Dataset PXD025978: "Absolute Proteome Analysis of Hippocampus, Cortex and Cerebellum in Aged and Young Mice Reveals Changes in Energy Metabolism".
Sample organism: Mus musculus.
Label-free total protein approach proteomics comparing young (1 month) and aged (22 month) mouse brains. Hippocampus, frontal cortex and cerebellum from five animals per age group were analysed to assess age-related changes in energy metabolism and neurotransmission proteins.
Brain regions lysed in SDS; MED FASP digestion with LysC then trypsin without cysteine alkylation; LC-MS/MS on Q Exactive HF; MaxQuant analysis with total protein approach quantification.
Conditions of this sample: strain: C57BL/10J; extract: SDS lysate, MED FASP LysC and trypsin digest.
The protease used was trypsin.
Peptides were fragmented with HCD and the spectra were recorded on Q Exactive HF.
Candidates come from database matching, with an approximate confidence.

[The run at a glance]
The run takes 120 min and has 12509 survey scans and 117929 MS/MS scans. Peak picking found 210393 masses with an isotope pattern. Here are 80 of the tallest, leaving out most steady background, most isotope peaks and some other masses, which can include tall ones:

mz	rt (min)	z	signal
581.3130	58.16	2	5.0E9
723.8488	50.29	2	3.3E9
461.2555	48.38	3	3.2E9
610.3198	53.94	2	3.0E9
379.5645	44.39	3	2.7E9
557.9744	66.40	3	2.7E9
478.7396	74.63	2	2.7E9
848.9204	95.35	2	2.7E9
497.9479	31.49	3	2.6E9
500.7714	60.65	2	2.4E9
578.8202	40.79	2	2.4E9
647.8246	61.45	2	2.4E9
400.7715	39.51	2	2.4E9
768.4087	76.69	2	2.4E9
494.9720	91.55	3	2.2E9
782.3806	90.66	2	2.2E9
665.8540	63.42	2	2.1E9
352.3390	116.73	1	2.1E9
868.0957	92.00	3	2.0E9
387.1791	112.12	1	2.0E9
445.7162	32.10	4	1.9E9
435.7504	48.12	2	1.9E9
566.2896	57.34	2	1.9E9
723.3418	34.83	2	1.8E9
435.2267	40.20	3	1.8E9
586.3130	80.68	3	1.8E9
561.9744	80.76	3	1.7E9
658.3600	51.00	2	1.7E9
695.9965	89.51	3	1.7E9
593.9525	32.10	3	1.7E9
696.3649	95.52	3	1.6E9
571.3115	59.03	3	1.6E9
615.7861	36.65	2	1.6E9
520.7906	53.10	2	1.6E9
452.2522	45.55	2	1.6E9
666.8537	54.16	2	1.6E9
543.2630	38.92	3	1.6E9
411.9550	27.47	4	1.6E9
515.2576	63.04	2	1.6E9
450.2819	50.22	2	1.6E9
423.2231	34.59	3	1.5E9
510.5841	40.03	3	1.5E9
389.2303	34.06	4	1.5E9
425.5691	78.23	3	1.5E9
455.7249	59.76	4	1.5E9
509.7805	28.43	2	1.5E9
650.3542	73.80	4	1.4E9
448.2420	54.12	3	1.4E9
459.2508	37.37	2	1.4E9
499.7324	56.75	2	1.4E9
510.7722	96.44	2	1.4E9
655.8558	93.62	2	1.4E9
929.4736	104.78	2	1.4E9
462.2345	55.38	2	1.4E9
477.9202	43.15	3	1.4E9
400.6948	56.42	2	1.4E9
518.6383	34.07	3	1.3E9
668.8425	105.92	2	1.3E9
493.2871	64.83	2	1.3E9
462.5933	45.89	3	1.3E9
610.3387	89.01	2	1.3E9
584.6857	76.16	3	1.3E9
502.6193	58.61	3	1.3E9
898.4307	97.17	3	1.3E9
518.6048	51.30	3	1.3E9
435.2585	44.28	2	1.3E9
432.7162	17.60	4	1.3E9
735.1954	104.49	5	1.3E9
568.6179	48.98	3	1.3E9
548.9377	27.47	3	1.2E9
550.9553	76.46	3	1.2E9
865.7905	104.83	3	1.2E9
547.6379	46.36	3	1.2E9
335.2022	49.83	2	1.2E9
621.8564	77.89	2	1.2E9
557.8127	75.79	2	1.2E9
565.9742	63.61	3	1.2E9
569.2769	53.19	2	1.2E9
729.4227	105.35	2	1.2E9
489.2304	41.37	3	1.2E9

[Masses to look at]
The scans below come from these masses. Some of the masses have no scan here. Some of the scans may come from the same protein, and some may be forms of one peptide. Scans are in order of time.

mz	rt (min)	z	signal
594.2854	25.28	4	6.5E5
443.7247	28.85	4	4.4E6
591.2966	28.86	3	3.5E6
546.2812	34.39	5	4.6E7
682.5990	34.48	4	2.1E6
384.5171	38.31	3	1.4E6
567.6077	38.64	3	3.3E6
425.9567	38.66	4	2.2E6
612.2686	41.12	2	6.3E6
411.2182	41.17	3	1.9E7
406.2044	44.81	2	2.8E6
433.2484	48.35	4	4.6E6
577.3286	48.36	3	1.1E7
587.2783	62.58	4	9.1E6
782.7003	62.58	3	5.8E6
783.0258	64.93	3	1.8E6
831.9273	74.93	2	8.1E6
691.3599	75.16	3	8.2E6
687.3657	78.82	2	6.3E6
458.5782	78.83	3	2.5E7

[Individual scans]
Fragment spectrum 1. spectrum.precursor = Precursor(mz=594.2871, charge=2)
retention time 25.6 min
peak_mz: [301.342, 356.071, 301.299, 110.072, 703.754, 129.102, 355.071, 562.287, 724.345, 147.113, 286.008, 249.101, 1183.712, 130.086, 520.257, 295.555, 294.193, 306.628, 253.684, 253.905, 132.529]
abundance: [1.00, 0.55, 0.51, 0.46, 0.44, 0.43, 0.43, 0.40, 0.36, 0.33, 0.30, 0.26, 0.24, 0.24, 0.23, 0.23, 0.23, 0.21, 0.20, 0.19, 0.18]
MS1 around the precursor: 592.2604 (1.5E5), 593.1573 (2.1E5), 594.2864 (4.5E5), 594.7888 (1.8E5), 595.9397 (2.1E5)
Hits: no confident match

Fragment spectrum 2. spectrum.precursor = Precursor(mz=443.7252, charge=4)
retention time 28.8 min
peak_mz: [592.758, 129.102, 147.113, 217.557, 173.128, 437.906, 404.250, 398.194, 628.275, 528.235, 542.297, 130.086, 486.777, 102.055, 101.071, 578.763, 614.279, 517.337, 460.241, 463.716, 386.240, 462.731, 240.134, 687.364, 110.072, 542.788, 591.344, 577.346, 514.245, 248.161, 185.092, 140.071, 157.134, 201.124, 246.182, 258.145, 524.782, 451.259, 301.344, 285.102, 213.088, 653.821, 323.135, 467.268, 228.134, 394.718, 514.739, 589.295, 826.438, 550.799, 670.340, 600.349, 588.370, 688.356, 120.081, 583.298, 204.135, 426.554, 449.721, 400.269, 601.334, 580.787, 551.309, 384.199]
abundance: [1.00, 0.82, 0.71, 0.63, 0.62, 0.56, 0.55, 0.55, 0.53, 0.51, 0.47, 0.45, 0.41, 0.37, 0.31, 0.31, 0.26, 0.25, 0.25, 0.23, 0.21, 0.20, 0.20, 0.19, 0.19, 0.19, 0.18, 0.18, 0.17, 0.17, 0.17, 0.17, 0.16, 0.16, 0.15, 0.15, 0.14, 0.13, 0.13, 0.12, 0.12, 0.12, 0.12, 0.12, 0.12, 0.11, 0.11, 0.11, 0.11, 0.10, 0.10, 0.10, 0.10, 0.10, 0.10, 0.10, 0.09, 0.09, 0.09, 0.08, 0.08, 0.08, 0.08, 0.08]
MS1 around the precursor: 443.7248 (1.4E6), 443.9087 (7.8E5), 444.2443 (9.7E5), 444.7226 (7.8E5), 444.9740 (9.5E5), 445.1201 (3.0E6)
Hits:
  RERHSEMEEAIGTVK | 99%
Peak labels: 147.113 -> y1, 246.182 -> y2, 404.250 -> y4, 517.337 -> y5, 588.370 -> y6, 398.194 -> b6^2, 463.716 -> b7^2, 528.235 -> b8^2, 592.758 -> b9^2, 628.275 -> b10^2, 129.102 -> y1-18, 130.086 -> y1-17, 386.240 -> y4-18, 240.134 -> GTV-18 internal, 258.145 -> GTV internal, 102.055 -> immonium E, 110.072 -> immonium H

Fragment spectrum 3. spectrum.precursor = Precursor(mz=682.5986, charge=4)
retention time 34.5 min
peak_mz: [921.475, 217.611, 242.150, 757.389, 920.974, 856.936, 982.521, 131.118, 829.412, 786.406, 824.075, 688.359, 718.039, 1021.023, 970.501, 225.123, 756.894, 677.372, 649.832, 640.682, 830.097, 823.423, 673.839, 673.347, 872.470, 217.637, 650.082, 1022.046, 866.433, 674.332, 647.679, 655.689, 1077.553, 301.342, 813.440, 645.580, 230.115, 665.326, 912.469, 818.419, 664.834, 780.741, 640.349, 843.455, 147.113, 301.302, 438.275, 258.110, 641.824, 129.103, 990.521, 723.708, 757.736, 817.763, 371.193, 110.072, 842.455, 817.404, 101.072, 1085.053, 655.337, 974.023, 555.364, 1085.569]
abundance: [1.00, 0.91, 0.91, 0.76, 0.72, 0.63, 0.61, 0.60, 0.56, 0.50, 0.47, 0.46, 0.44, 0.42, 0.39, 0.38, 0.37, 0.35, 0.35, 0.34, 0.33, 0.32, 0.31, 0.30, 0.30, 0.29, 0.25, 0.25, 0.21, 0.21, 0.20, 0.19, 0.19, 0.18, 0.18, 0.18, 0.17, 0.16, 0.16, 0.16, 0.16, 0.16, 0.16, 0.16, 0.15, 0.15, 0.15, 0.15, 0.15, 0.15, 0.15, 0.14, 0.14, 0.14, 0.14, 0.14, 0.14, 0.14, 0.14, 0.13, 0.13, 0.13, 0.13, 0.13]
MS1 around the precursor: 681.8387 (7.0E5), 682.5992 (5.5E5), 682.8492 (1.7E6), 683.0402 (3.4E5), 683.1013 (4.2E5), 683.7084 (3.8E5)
Hits:
  LQESTQTVQSLHGSTRALGNSNRDK | 99%
Peak labels: 147.113 -> y1, 688.359 -> y13^2, 756.894 -> y14^2, 813.440 -> y15^2, 856.936 -> y16^2, 920.974 -> y17^2, 970.501 -> y18^2, 1021.023 -> y19^2, 1085.053 -> y20^2, 723.708 -> y20^3, 757.389 -> y21^3, 786.406 -> y22^3, 829.412 -> y23^3, 242.150 -> b2, 371.193 -> b3, 129.103 -> y1-18, 912.469 -> y17-17^2, 225.123 -> b2-17, 101.072 -> immonium Q, 110.072 -> immonium H, 921.475 -> y17^2 M+1

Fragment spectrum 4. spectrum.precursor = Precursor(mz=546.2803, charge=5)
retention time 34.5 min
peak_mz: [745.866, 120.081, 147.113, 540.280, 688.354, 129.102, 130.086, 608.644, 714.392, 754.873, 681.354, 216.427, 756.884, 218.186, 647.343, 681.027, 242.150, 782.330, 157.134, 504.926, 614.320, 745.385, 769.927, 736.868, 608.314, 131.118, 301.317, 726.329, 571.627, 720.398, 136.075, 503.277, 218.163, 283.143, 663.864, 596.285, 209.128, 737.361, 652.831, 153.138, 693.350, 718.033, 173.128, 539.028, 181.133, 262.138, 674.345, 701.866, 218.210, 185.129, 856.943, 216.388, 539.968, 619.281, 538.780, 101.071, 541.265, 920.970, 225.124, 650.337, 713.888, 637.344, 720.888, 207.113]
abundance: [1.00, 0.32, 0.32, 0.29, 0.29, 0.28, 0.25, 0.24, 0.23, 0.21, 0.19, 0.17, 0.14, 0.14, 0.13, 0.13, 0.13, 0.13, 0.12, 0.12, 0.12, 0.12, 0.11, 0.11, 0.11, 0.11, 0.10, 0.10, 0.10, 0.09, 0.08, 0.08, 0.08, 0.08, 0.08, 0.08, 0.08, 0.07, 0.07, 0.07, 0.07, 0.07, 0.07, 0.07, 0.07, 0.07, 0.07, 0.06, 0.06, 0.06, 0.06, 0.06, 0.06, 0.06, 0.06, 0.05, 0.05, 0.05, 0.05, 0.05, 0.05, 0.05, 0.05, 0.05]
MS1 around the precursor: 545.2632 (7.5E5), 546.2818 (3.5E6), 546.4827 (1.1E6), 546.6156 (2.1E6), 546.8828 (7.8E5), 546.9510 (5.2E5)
Same neutral mass as scan 3, in a different charge state and at about the same time. Recurring here: that scan's b2, y1, y13^2, y14^2, y16^2 and y17^2.
Hits:
  LQESTQTVQSLHGSTRALGNSNRDK | 90%
Peak labels: 147.113 -> y1, 262.138 -> y2, 207.113 -> y5^3, 688.354 -> y13^2, 756.884 -> y14^2, 504.926 -> y14^3, 856.943 -> y16^2, 571.627 -> y16^3, 920.970 -> y17^2, 614.320 -> y17^3, 647.343 -> y18^3, 681.027 -> y19^3, 242.150 -> b2, 129.102 -> y1-18, 130.086 -> y1-17, 225.124 -> b2-17, 541.265 -> b5-18, 101.071 -> immonium Q

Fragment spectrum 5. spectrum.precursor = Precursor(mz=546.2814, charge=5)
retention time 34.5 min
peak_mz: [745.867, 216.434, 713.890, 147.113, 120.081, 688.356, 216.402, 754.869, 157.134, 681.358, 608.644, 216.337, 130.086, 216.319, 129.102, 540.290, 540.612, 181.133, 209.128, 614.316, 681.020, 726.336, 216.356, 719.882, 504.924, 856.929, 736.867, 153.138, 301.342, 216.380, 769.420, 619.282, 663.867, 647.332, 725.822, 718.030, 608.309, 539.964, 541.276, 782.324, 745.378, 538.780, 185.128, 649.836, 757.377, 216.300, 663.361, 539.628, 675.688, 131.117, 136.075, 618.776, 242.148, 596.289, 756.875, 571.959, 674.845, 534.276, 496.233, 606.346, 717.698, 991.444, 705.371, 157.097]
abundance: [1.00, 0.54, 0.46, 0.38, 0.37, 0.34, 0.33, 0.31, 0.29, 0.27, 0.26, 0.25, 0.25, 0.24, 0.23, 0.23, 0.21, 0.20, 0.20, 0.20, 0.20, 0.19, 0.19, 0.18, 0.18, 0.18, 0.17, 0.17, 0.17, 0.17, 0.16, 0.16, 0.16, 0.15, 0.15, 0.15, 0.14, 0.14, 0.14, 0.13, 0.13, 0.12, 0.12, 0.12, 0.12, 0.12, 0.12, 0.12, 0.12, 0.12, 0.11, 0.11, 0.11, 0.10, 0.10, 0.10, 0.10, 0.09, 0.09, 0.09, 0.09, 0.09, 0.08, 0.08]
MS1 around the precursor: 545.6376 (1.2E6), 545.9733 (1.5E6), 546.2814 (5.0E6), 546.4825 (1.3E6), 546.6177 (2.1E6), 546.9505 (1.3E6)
Same neutral mass as scan 3, at another charge and at about the same time. The peaks in common include that scan's b2, y1, y13^2, y16^2 and y21^3.
Hits:
  LQESTQTVQSLHGSTRALGNSNRDK | 90%
Peak labels: 147.113 -> y1, 688.356 -> y13^2, 756.875 -> y14^2, 504.924 -> y14^3, 856.929 -> y16^2, 614.316 -> y17^3, 647.332 -> y18^3, 681.020 -> y19^3, 757.377 -> y21^3, 242.148 -> b2, 129.102 -> y1-18, 130.086 -> y1-17, 681.358 -> y19^3 M+1

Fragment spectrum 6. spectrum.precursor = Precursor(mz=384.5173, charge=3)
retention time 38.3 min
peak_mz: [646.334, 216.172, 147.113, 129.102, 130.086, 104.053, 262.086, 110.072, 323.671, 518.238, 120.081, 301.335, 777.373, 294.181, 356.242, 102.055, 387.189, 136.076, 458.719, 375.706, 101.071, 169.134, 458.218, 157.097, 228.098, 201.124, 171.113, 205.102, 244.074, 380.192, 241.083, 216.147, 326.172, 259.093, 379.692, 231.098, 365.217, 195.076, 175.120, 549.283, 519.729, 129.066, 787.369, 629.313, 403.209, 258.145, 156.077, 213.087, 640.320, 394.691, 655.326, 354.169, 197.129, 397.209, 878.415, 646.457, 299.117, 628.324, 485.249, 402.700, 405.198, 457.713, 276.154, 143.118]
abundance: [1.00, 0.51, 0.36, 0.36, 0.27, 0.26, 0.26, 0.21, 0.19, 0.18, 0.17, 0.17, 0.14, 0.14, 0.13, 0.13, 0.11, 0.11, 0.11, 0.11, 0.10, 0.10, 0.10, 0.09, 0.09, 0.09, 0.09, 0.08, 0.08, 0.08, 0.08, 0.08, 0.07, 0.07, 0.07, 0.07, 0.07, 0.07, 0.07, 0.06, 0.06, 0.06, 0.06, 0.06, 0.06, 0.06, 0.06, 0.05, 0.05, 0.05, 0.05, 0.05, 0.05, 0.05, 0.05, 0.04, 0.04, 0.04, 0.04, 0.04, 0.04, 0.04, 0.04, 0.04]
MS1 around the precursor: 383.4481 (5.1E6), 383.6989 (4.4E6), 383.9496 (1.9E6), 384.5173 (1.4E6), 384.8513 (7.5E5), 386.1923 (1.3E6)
Hits:
  LGCTMPMRDK | 99%
Peak labels: 147.113 -> y1, 549.283 -> y4, 646.334 -> y5, 323.671 -> y5^2, 777.373 -> y6, 878.415 -> y7, 519.729 -> y9^2, 171.113 -> b2, 129.102 -> y1-18, 130.086 -> y1-17, 628.324 -> y5-18, 629.313 -> y5-17, 143.118 -> a2, 244.074 -> GCT-18 internal, 262.086 -> GCT internal, 104.053 -> immonium M

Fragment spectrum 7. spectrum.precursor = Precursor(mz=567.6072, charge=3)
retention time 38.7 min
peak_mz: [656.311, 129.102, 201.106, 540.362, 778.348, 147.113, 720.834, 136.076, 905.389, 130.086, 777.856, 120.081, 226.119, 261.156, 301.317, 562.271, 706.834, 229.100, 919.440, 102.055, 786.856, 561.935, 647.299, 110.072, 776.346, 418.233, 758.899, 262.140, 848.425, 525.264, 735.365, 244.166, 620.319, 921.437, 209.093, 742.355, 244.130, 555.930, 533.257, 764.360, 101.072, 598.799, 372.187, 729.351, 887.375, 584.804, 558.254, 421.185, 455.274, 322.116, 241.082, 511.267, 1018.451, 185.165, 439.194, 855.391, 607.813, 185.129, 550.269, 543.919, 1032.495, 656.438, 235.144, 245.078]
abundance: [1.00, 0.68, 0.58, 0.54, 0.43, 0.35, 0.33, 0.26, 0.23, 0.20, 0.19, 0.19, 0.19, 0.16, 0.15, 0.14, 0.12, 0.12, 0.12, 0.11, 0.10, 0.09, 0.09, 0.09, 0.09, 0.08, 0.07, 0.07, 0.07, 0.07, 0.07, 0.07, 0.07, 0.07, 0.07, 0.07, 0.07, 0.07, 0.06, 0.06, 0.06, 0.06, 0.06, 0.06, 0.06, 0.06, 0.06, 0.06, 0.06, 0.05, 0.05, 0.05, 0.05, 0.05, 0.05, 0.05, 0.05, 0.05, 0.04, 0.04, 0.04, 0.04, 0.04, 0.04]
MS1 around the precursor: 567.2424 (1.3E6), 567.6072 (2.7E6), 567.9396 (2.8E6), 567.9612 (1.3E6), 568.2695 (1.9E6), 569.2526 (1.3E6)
Hits:
  YERERAMLFDENK | 99%
Peak labels: 147.113 -> y1, 261.156 -> y2, 525.264 -> b8^2, 598.799 -> b9^2, 656.311 -> b10^2, 720.834 -> b11^2, 777.856 -> b12^2, 129.102 -> y1-18, 130.086 -> y1-17, 244.130 -> y2-17, 372.187 -> y3-18, 1032.495 -> b8-17, 561.935 -> precursor-17^3, 102.055 -> immonium E, 120.081 -> immonium F, 136.076 -> immonium Y, 562.271 -> precursor-17^3 M+1

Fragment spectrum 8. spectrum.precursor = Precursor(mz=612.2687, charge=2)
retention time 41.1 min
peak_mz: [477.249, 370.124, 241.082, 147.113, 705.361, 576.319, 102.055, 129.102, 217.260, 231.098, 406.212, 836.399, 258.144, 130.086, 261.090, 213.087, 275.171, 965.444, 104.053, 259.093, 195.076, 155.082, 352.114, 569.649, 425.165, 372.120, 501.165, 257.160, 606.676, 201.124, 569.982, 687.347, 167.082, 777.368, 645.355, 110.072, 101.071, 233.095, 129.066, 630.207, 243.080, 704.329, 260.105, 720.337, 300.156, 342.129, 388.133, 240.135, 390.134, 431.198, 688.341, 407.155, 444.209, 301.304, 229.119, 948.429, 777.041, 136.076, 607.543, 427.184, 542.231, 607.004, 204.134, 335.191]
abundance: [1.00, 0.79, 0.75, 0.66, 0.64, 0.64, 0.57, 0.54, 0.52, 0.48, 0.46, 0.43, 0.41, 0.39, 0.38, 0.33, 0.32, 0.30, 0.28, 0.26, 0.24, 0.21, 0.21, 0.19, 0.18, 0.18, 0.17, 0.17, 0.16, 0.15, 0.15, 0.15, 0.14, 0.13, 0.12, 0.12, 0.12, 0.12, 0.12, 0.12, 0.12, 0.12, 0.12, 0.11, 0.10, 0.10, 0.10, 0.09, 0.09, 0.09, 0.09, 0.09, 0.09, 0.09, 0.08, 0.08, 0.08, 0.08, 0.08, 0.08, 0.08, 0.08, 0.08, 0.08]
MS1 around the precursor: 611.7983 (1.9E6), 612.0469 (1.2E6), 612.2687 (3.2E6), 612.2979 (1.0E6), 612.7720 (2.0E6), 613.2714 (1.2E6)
Hits:
  EEEMEVAMQK | 99%
Peak labels: 147.113 -> y1, 275.171 -> y2, 406.212 -> y3, 477.249 -> y4, 576.319 -> y5, 705.361 -> y6, 836.399 -> y7, 965.444 -> y8, 259.093 -> b2, 388.133 -> b3, 129.102 -> y1-18, 130.086 -> y1-17, 257.160 -> y2-18, 258.144 -> y2-17, 687.347 -> y6-18, 241.082 -> b2-18, 370.124 -> b3-18, 501.165 -> b4-18, 630.207 -> b5-18, 102.055 -> a1, 231.098 -> a2, 201.124 -> EV-28 internal, 229.119 -> EV internal, 233.095 -> EM-28 internal, 243.080 -> EM-18 internal, 260.105 -> MQ internal, 261.090 -> EM internal, 300.156 -> EVA internal, 372.120 -> EEM-18 internal, 390.134 -> EEM internal, 431.198 -> MEVA internal, 101.071 -> immonium Q, 104.053 -> immonium M

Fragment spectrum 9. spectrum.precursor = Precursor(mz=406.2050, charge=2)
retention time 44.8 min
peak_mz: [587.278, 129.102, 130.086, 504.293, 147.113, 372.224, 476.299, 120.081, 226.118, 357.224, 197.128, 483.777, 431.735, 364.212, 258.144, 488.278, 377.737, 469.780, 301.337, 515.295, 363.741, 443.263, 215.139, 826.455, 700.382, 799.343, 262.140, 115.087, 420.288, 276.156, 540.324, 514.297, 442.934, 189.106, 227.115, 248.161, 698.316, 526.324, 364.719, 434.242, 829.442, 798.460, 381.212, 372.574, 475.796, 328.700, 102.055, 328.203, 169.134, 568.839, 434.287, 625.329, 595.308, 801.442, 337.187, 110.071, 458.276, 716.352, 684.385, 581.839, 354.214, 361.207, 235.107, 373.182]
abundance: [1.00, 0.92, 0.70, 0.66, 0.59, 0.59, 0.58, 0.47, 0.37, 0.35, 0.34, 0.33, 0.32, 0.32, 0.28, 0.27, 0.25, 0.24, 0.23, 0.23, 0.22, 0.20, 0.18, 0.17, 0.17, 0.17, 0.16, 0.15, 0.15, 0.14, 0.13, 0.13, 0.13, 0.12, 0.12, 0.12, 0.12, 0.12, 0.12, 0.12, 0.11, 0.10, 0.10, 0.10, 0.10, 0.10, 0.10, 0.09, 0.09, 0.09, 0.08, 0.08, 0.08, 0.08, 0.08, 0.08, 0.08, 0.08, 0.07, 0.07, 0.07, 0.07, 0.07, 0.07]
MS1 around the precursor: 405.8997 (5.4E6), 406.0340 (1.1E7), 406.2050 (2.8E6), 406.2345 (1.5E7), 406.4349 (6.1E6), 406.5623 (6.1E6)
Hits:
  LCSFVDK | 80%
Peak labels: 147.113 -> y1, 262.140 -> y2, 361.207 -> y3, 595.308 -> y5, 698.316 -> y6, 129.102 -> y1-18, 130.086 -> y1-17, 189.106 -> a2, 120.081 -> immonium F

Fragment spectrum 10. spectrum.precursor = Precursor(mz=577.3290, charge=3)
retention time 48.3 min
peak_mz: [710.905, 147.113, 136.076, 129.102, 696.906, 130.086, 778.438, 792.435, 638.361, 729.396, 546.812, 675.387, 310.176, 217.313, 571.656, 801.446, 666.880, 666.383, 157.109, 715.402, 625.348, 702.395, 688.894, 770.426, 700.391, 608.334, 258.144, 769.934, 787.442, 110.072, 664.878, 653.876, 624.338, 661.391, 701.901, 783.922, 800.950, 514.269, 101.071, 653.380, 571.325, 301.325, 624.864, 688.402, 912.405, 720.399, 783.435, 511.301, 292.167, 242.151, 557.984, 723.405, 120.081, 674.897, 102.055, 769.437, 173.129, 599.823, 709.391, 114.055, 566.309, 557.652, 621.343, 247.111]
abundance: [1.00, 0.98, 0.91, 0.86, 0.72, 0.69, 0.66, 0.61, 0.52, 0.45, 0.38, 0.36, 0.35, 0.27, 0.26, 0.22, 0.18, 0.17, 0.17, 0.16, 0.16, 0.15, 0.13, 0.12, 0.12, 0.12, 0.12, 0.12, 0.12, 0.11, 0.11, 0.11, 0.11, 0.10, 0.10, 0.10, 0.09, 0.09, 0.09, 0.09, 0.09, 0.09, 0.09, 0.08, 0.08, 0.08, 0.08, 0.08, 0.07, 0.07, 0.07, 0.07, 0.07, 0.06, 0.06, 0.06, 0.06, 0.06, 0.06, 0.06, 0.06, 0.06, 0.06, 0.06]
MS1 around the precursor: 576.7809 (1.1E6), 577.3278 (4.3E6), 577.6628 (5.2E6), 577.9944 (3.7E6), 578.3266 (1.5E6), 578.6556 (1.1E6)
Hits:
  RPLGVDVQRGIGTAYK | 90%
Peak labels: 147.113 -> y1, 310.176 -> y2, 709.391 -> y7, 546.812 -> y10^2, 787.442 -> y15^2, 638.361 -> b6, 511.301 -> b9^2, 624.864 -> b12^2, 675.387 -> b13^2, 710.905 -> b14^2, 792.435 -> b15^2, 129.102 -> y1-18, 130.086 -> y1-17, 292.167 -> y2-18, 778.438 -> y15-18^2, 720.399 -> b7-17, 666.383 -> b13-18^2, 701.901 -> b14-18^2, 702.395 -> b14-17^2, 783.435 -> b15-18^2, 783.922 -> b15-17^2, 571.325 -> precursor-18^3, 571.656 -> precursor-17^3, 101.071 -> immonium Q, 136.076 -> immonium Y, 666.880 -> b13-18^2 M+1

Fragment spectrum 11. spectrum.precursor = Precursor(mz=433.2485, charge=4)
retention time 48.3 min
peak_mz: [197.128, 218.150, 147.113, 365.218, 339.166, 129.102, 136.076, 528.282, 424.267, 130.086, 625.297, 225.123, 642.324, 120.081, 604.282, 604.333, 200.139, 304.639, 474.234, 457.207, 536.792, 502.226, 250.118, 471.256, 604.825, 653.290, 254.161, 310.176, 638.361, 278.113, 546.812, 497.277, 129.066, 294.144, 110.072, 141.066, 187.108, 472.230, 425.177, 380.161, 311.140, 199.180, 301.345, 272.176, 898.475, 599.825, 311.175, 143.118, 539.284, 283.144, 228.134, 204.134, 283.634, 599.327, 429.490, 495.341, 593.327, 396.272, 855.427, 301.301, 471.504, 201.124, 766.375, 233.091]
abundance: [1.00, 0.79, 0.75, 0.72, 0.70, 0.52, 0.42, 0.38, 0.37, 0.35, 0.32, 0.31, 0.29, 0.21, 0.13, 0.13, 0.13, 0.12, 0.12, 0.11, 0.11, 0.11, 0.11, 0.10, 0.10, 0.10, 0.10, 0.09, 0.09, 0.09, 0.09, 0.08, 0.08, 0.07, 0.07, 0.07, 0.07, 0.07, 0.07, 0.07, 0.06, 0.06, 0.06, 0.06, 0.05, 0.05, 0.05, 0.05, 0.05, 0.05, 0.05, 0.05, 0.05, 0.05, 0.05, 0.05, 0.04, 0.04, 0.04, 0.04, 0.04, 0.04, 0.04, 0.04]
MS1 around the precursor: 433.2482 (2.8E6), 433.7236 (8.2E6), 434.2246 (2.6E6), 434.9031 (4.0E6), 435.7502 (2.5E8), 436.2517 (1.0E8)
Same neutral mass as scan 10, in a different charge state and at about the same time. Shared peaks include that scan's b6, y1, y2 and y10^2.
Hits:
  RPLGVDVQRGIGTAYK | 99%
Peak labels: 147.113 -> y1, 310.176 -> y2, 539.284 -> y5, 497.277 -> y9^2, 546.812 -> y10^2, 254.161 -> b2, 424.267 -> b4, 638.361 -> b6, 129.102 -> y1-18, 130.086 -> y1-17, 311.175 -> b6-17^2, 396.272 -> a4, 228.134 -> GIG internal, 136.076 -> immonium Y

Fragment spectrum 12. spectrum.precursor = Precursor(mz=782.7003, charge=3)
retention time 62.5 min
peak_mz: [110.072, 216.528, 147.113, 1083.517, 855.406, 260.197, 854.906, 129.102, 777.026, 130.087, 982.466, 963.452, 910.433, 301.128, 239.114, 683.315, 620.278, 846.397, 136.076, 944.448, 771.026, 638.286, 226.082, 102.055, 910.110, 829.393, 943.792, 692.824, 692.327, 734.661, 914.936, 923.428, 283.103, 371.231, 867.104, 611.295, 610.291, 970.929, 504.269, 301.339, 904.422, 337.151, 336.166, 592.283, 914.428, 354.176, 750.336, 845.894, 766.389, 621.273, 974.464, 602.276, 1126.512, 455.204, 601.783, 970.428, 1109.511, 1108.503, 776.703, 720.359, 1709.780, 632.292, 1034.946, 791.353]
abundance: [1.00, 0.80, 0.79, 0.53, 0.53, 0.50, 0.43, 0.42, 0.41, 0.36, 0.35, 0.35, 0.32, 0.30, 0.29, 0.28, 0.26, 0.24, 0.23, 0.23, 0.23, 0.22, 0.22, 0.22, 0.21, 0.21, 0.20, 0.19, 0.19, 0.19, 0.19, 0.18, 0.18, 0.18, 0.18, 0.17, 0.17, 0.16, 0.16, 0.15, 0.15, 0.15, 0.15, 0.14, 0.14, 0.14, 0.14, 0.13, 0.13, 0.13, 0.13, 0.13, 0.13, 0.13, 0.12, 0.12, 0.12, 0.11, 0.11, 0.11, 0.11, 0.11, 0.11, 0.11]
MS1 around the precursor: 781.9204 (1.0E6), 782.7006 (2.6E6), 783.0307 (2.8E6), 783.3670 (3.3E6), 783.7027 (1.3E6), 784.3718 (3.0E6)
Hits:
  ENGVTHPIDYHTTDYVDEIK | 99%
Peak labels: 147.113 -> y1, 260.197 -> y2, 504.269 -> y4, 766.389 -> y6, 982.466 -> y8, 1083.517 -> y9, 692.327 -> y11^2, 854.906 -> y14^2, 923.428 -> y15^2, 638.286 -> b6, 963.452 -> b9, 1126.512 -> b10, 632.292 -> b11^2, 129.102 -> y1-18, 130.087 -> y1-17, 371.231 -> y3-18, 601.783 -> y10-18^2, 602.276 -> y10-17^2, 683.315 -> y11-18^2, 845.894 -> y14-18^2, 846.397 -> y14-17^2, 914.428 -> y15-18^2, 914.936 -> y15-17^2, 226.082 -> b2-18, 283.103 -> b3-18, 620.278 -> b6-18, 621.273 -> b6-17, 1108.503 -> b10-18, 970.428 -> b17-18^2, 970.929 -> b17-17^2, 1034.946 -> b18-18^2, 102.055 -> a1, 610.291 -> a6, 776.703 -> precursor-18^3, 777.026 -> precursor-17^3, 239.114 -> TH internal, 301.128 -> YH internal, 336.166 -> THP internal, 110.072 -> immonium H, 136.076 -> immonium Y, 692.824 -> y11^2 M+1, 855.406 -> y14^2 M+1, 1109.511 -> b10-18 M+1

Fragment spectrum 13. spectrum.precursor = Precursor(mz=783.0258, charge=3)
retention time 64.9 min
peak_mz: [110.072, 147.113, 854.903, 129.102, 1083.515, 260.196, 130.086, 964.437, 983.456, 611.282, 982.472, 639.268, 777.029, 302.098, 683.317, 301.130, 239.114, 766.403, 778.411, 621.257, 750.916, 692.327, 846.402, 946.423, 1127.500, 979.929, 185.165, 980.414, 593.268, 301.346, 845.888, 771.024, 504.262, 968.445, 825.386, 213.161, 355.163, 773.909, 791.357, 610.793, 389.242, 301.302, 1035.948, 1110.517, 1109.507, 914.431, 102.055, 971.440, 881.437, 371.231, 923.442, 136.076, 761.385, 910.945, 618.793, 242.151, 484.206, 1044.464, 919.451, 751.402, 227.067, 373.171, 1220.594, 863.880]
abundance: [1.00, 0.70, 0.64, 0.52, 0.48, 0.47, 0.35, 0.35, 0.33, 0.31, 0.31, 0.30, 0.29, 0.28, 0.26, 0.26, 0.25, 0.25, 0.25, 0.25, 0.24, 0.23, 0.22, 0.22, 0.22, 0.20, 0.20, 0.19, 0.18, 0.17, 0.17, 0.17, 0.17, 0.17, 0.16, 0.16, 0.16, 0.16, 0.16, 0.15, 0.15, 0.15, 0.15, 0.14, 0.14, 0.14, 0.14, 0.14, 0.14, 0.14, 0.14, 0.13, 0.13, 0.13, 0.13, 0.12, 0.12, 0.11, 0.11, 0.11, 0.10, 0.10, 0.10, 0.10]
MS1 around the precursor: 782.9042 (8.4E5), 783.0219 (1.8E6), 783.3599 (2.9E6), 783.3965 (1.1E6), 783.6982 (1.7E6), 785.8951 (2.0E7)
Against scan 12, the neutral mass is about 0.98 Da heavier. Shared peaks include that scan's y2, y4, y6, y8, y9, y11^2, y14^2 and y15^2. Shifted by that mass: that scan's b6 to 639.268, b9 to 964.437, b10 to 1127.500.
Hits:
  EN[+0.9840]GVTHPIDYHTTDYVDEIK | 95%
Peak labels: 147.113 -> y1, 260.196 -> y2, 389.242 -> y3, 504.262 -> y4, 766.403 -> y6, 881.437 -> y7, 982.472 -> y8, 1083.515 -> y9, 1220.594 -> y10, 610.793 -> y10^2, 692.327 -> y11^2, 854.903 -> y14^2, 923.442 -> y15^2, 1109.507 -> y19^2, 302.098 -> b3, 639.268 -> b6, 964.437 -> b9, 1127.500 -> b10, 683.317 -> b12^2, 791.357 -> b14^2, 979.929 -> b17^2, 1044.464 -> b18^2, 129.102 -> y1-18, 130.086 -> y1-17, 371.231 -> y3-18, 845.888 -> y14-18^2, 846.402 -> y14-17^2, 914.431 -> y15-18^2, 227.067 -> b2-18, 484.206 -> b5-18, 621.257 -> b6-18, 946.423 -> b9-18, 863.880 -> b15-18^2, 1035.948 -> b18-17^2, 102.055 -> a1, 611.282 -> a6, 777.029 -> precursor-18^3, 239.114 -> TH internal, 301.130 -> YH internal, 373.171 -> N[+0.9840]GVT internal, 110.072 -> immonium H, 136.076 -> immonium Y

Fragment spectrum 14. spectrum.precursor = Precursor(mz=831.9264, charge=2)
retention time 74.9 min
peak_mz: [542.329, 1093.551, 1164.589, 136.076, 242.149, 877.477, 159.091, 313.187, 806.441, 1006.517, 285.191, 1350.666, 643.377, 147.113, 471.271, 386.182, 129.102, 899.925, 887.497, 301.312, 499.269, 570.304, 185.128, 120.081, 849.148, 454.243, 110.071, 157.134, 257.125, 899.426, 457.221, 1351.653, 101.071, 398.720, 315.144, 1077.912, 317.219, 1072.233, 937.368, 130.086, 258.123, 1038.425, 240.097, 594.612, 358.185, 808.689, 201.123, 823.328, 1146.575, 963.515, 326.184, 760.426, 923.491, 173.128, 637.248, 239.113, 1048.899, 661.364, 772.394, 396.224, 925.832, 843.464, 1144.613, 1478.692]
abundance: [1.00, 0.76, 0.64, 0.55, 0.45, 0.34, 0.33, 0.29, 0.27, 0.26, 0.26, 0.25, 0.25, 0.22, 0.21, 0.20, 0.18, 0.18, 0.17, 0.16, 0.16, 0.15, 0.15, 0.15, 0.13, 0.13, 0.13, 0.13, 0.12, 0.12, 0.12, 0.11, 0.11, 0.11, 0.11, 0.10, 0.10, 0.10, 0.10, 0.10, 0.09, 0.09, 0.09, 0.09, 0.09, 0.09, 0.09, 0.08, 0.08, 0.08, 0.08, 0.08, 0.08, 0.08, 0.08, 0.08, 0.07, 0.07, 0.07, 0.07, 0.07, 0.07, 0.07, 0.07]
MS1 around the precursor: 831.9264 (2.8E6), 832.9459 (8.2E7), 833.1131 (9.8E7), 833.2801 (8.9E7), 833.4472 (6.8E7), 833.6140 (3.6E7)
Hits:
  LAGAWASEAYTPQGLK | 99%
Peak labels: 147.113 -> y1, 317.219 -> y3, 542.329 -> y5, 643.377 -> y6, 806.441 -> y7, 877.477 -> y8, 1006.517 -> y9, 1093.551 -> y10, 1164.589 -> y11, 1350.666 -> y12, 185.128 -> b2, 242.149 -> b3, 313.187 -> b4, 499.269 -> b5, 570.304 -> b6, 129.102 -> y1-18, 130.086 -> y1-17, 1146.575 -> y11-18, 157.134 -> a2, 285.191 -> a4, 471.271 -> a5, 258.123 -> AW internal, 315.144 -> GAW internal, 386.182 -> AGAW internal, 396.224 -> PQGL internal, 101.071 -> immonium Q, 136.076 -> immonium Y, 159.091 -> immonium W

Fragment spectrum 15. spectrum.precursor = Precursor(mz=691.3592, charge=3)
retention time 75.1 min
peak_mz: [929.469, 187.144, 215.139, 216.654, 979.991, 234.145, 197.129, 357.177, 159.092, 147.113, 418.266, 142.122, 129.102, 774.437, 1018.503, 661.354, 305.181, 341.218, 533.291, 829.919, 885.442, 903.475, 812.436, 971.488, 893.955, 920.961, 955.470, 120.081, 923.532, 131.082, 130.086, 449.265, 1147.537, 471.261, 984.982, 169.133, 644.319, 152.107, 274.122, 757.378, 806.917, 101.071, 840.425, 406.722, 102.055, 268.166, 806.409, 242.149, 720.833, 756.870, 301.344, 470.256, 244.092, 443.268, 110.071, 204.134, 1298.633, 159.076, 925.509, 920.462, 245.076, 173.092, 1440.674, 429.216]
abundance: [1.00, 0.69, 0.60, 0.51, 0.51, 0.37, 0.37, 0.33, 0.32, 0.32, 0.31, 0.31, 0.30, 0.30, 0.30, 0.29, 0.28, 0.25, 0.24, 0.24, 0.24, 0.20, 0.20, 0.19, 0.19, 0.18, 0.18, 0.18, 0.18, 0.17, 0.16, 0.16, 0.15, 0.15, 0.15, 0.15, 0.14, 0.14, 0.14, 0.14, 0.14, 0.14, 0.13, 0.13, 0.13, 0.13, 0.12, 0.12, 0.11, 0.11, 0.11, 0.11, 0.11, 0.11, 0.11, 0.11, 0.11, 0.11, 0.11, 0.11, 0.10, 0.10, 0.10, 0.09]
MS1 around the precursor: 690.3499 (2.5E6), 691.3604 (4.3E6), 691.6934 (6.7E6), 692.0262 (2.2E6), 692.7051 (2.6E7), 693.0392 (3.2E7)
Hits:
  LTAQNRQLEDELQDLASK | 99%
Peak labels: 147.113 -> y1, 234.145 -> y2, 305.181 -> y3, 418.266 -> y4, 533.291 -> y5, 661.354 -> y6, 774.437 -> y7, 903.475 -> y8, 1018.503 -> y9, 1147.537 -> y10, 829.919 -> y14^2, 893.955 -> y15^2, 929.469 -> y16^2, 979.991 -> y17^2, 215.139 -> b2, 812.436 -> b7, 406.722 -> b7^2, 1298.633 -> b11, 129.102 -> y1-18, 130.086 -> y1-17, 644.319 -> y6-17, 885.442 -> y15-17^2, 920.462 -> y16-18^2, 920.961 -> y16-17^2, 197.129 -> b2-18, 268.166 -> b3-18, 187.144 -> a2, 131.082 -> AS-28 internal, 159.076 -> AS internal, 173.092 -> TA internal, 242.149 -> QL internal, 244.092 -> QD internal, 245.076 -> ED internal, 357.177 -> LQD internal, 101.071 -> immonium Q, 102.055 -> immonium E

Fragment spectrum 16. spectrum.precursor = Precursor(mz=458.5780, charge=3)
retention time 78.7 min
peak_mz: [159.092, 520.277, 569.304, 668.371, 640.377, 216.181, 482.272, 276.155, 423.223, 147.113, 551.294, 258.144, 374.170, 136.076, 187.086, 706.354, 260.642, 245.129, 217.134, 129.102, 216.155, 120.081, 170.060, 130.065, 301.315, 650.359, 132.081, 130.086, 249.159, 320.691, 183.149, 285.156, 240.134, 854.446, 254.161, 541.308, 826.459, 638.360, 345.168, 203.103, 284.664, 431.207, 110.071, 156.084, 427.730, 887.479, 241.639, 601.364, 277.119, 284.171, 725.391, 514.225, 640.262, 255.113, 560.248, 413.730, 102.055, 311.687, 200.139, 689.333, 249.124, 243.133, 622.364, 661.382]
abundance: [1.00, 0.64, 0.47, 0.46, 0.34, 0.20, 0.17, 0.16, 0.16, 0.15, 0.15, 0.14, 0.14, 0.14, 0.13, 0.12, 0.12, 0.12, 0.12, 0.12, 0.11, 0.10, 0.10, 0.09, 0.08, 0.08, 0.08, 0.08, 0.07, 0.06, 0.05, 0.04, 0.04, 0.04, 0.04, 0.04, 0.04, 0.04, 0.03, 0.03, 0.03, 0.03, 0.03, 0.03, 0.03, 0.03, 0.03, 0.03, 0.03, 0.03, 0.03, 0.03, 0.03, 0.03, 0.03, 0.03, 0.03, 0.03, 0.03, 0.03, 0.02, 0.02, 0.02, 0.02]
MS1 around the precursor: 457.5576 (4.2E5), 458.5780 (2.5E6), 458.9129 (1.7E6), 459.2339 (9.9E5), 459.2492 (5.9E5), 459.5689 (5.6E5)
Hits:
  PRIDSVWPFEK | 99%
Peak labels: 147.113 -> y1, 276.155 -> y2, 423.223 -> y3, 520.277 -> y4, 260.642 -> y4^2, 706.354 -> y5, 254.161 -> b2, 482.272 -> b4, 241.639 -> b4^2, 569.304 -> b5, 285.156 -> b5^2, 668.371 -> b6, 854.446 -> b7, 427.730 -> b7^2, 129.102 -> y1-18, 130.086 -> y1-17, 258.144 -> y2-18, 689.333 -> y5-17, 345.168 -> y5-17^2, 551.294 -> b5-18, 650.359 -> b6-18, 541.308 -> a5, 640.377 -> a6, 826.459 -> a7, 217.134 -> PF-28 internal, 245.129 -> PF internal, 249.124 -> FE-28 internal, 277.119 -> FE internal, 374.170 -> PFE internal, 431.207 -> WPF internal, 560.248 -> WPFE internal, 102.055 -> immonium E, 120.081 -> immonium F, 159.092 -> immonium W

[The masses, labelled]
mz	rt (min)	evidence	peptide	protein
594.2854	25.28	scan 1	unknown	-
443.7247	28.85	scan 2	RERHSEMEEAIGTVK	Cdc42bpb
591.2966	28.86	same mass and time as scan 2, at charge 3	RERHSEMEEAIGTVK	Cdc42bpb
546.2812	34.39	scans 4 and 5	LQESTQTVQSLHGSTRALGNSNRDK	Cdc42bpb
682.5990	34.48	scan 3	LQESTQTVQSLHGSTRALGNSNRDK	Cdc42bpb
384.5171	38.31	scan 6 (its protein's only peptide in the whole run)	LGCTMPMRDK	Gatb (rests on one peptide)
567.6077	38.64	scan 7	YERERAMLFDENK	Cdc42bpb
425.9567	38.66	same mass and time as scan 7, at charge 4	YERERAMLFDENK	Cdc42bpb
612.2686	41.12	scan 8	EEEMEVAMQK	Cdc42bpb
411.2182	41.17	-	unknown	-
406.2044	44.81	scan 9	LCSFVDK (uncertain)	Cdc42bpb, if the peptide is right
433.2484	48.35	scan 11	RPLGVDVQRGIGTAYK	Cdc42bpb
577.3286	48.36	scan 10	RPLGVDVQRGIGTAYK	Cdc42bpb
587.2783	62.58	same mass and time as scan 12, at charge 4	ENGVTHPIDYHTTDYVDEIK	Vat1
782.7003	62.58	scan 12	ENGVTHPIDYHTTDYVDEIK	Vat1
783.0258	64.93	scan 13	EN[+0.9840]GVTHPIDYHTTDYVDEIK	Vat1
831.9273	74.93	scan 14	LAGAWASEAYTPQGLK	Cox7a2l
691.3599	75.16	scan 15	LTAQNRQLEDELQDLASK	Cdc42bpb
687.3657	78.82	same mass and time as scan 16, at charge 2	PRIDSVWPFEK	Vat1
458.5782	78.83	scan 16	PRIDSVWPFEK	Vat1

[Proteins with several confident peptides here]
- Scans 2, 3, 4, 5, 7, 8, 10, 11 and 15: 6 peptides of Serine/threonine-protein kinase MRCK beta (Cdc42bpb, Q7TT50). These scans cover residues 461-485, 602-611, 745-759, 762-774, 790-807 and 1085-1100 of its 1713 residues. Scan 9 may belong here too.
- Scans 12, 13 and 16: 2 peptides of Synaptic vesicle membrane protein VAT-1 homolog (Vat1, Q62465). These scans cover residues 244-263 and 369-379 of its 406 residues.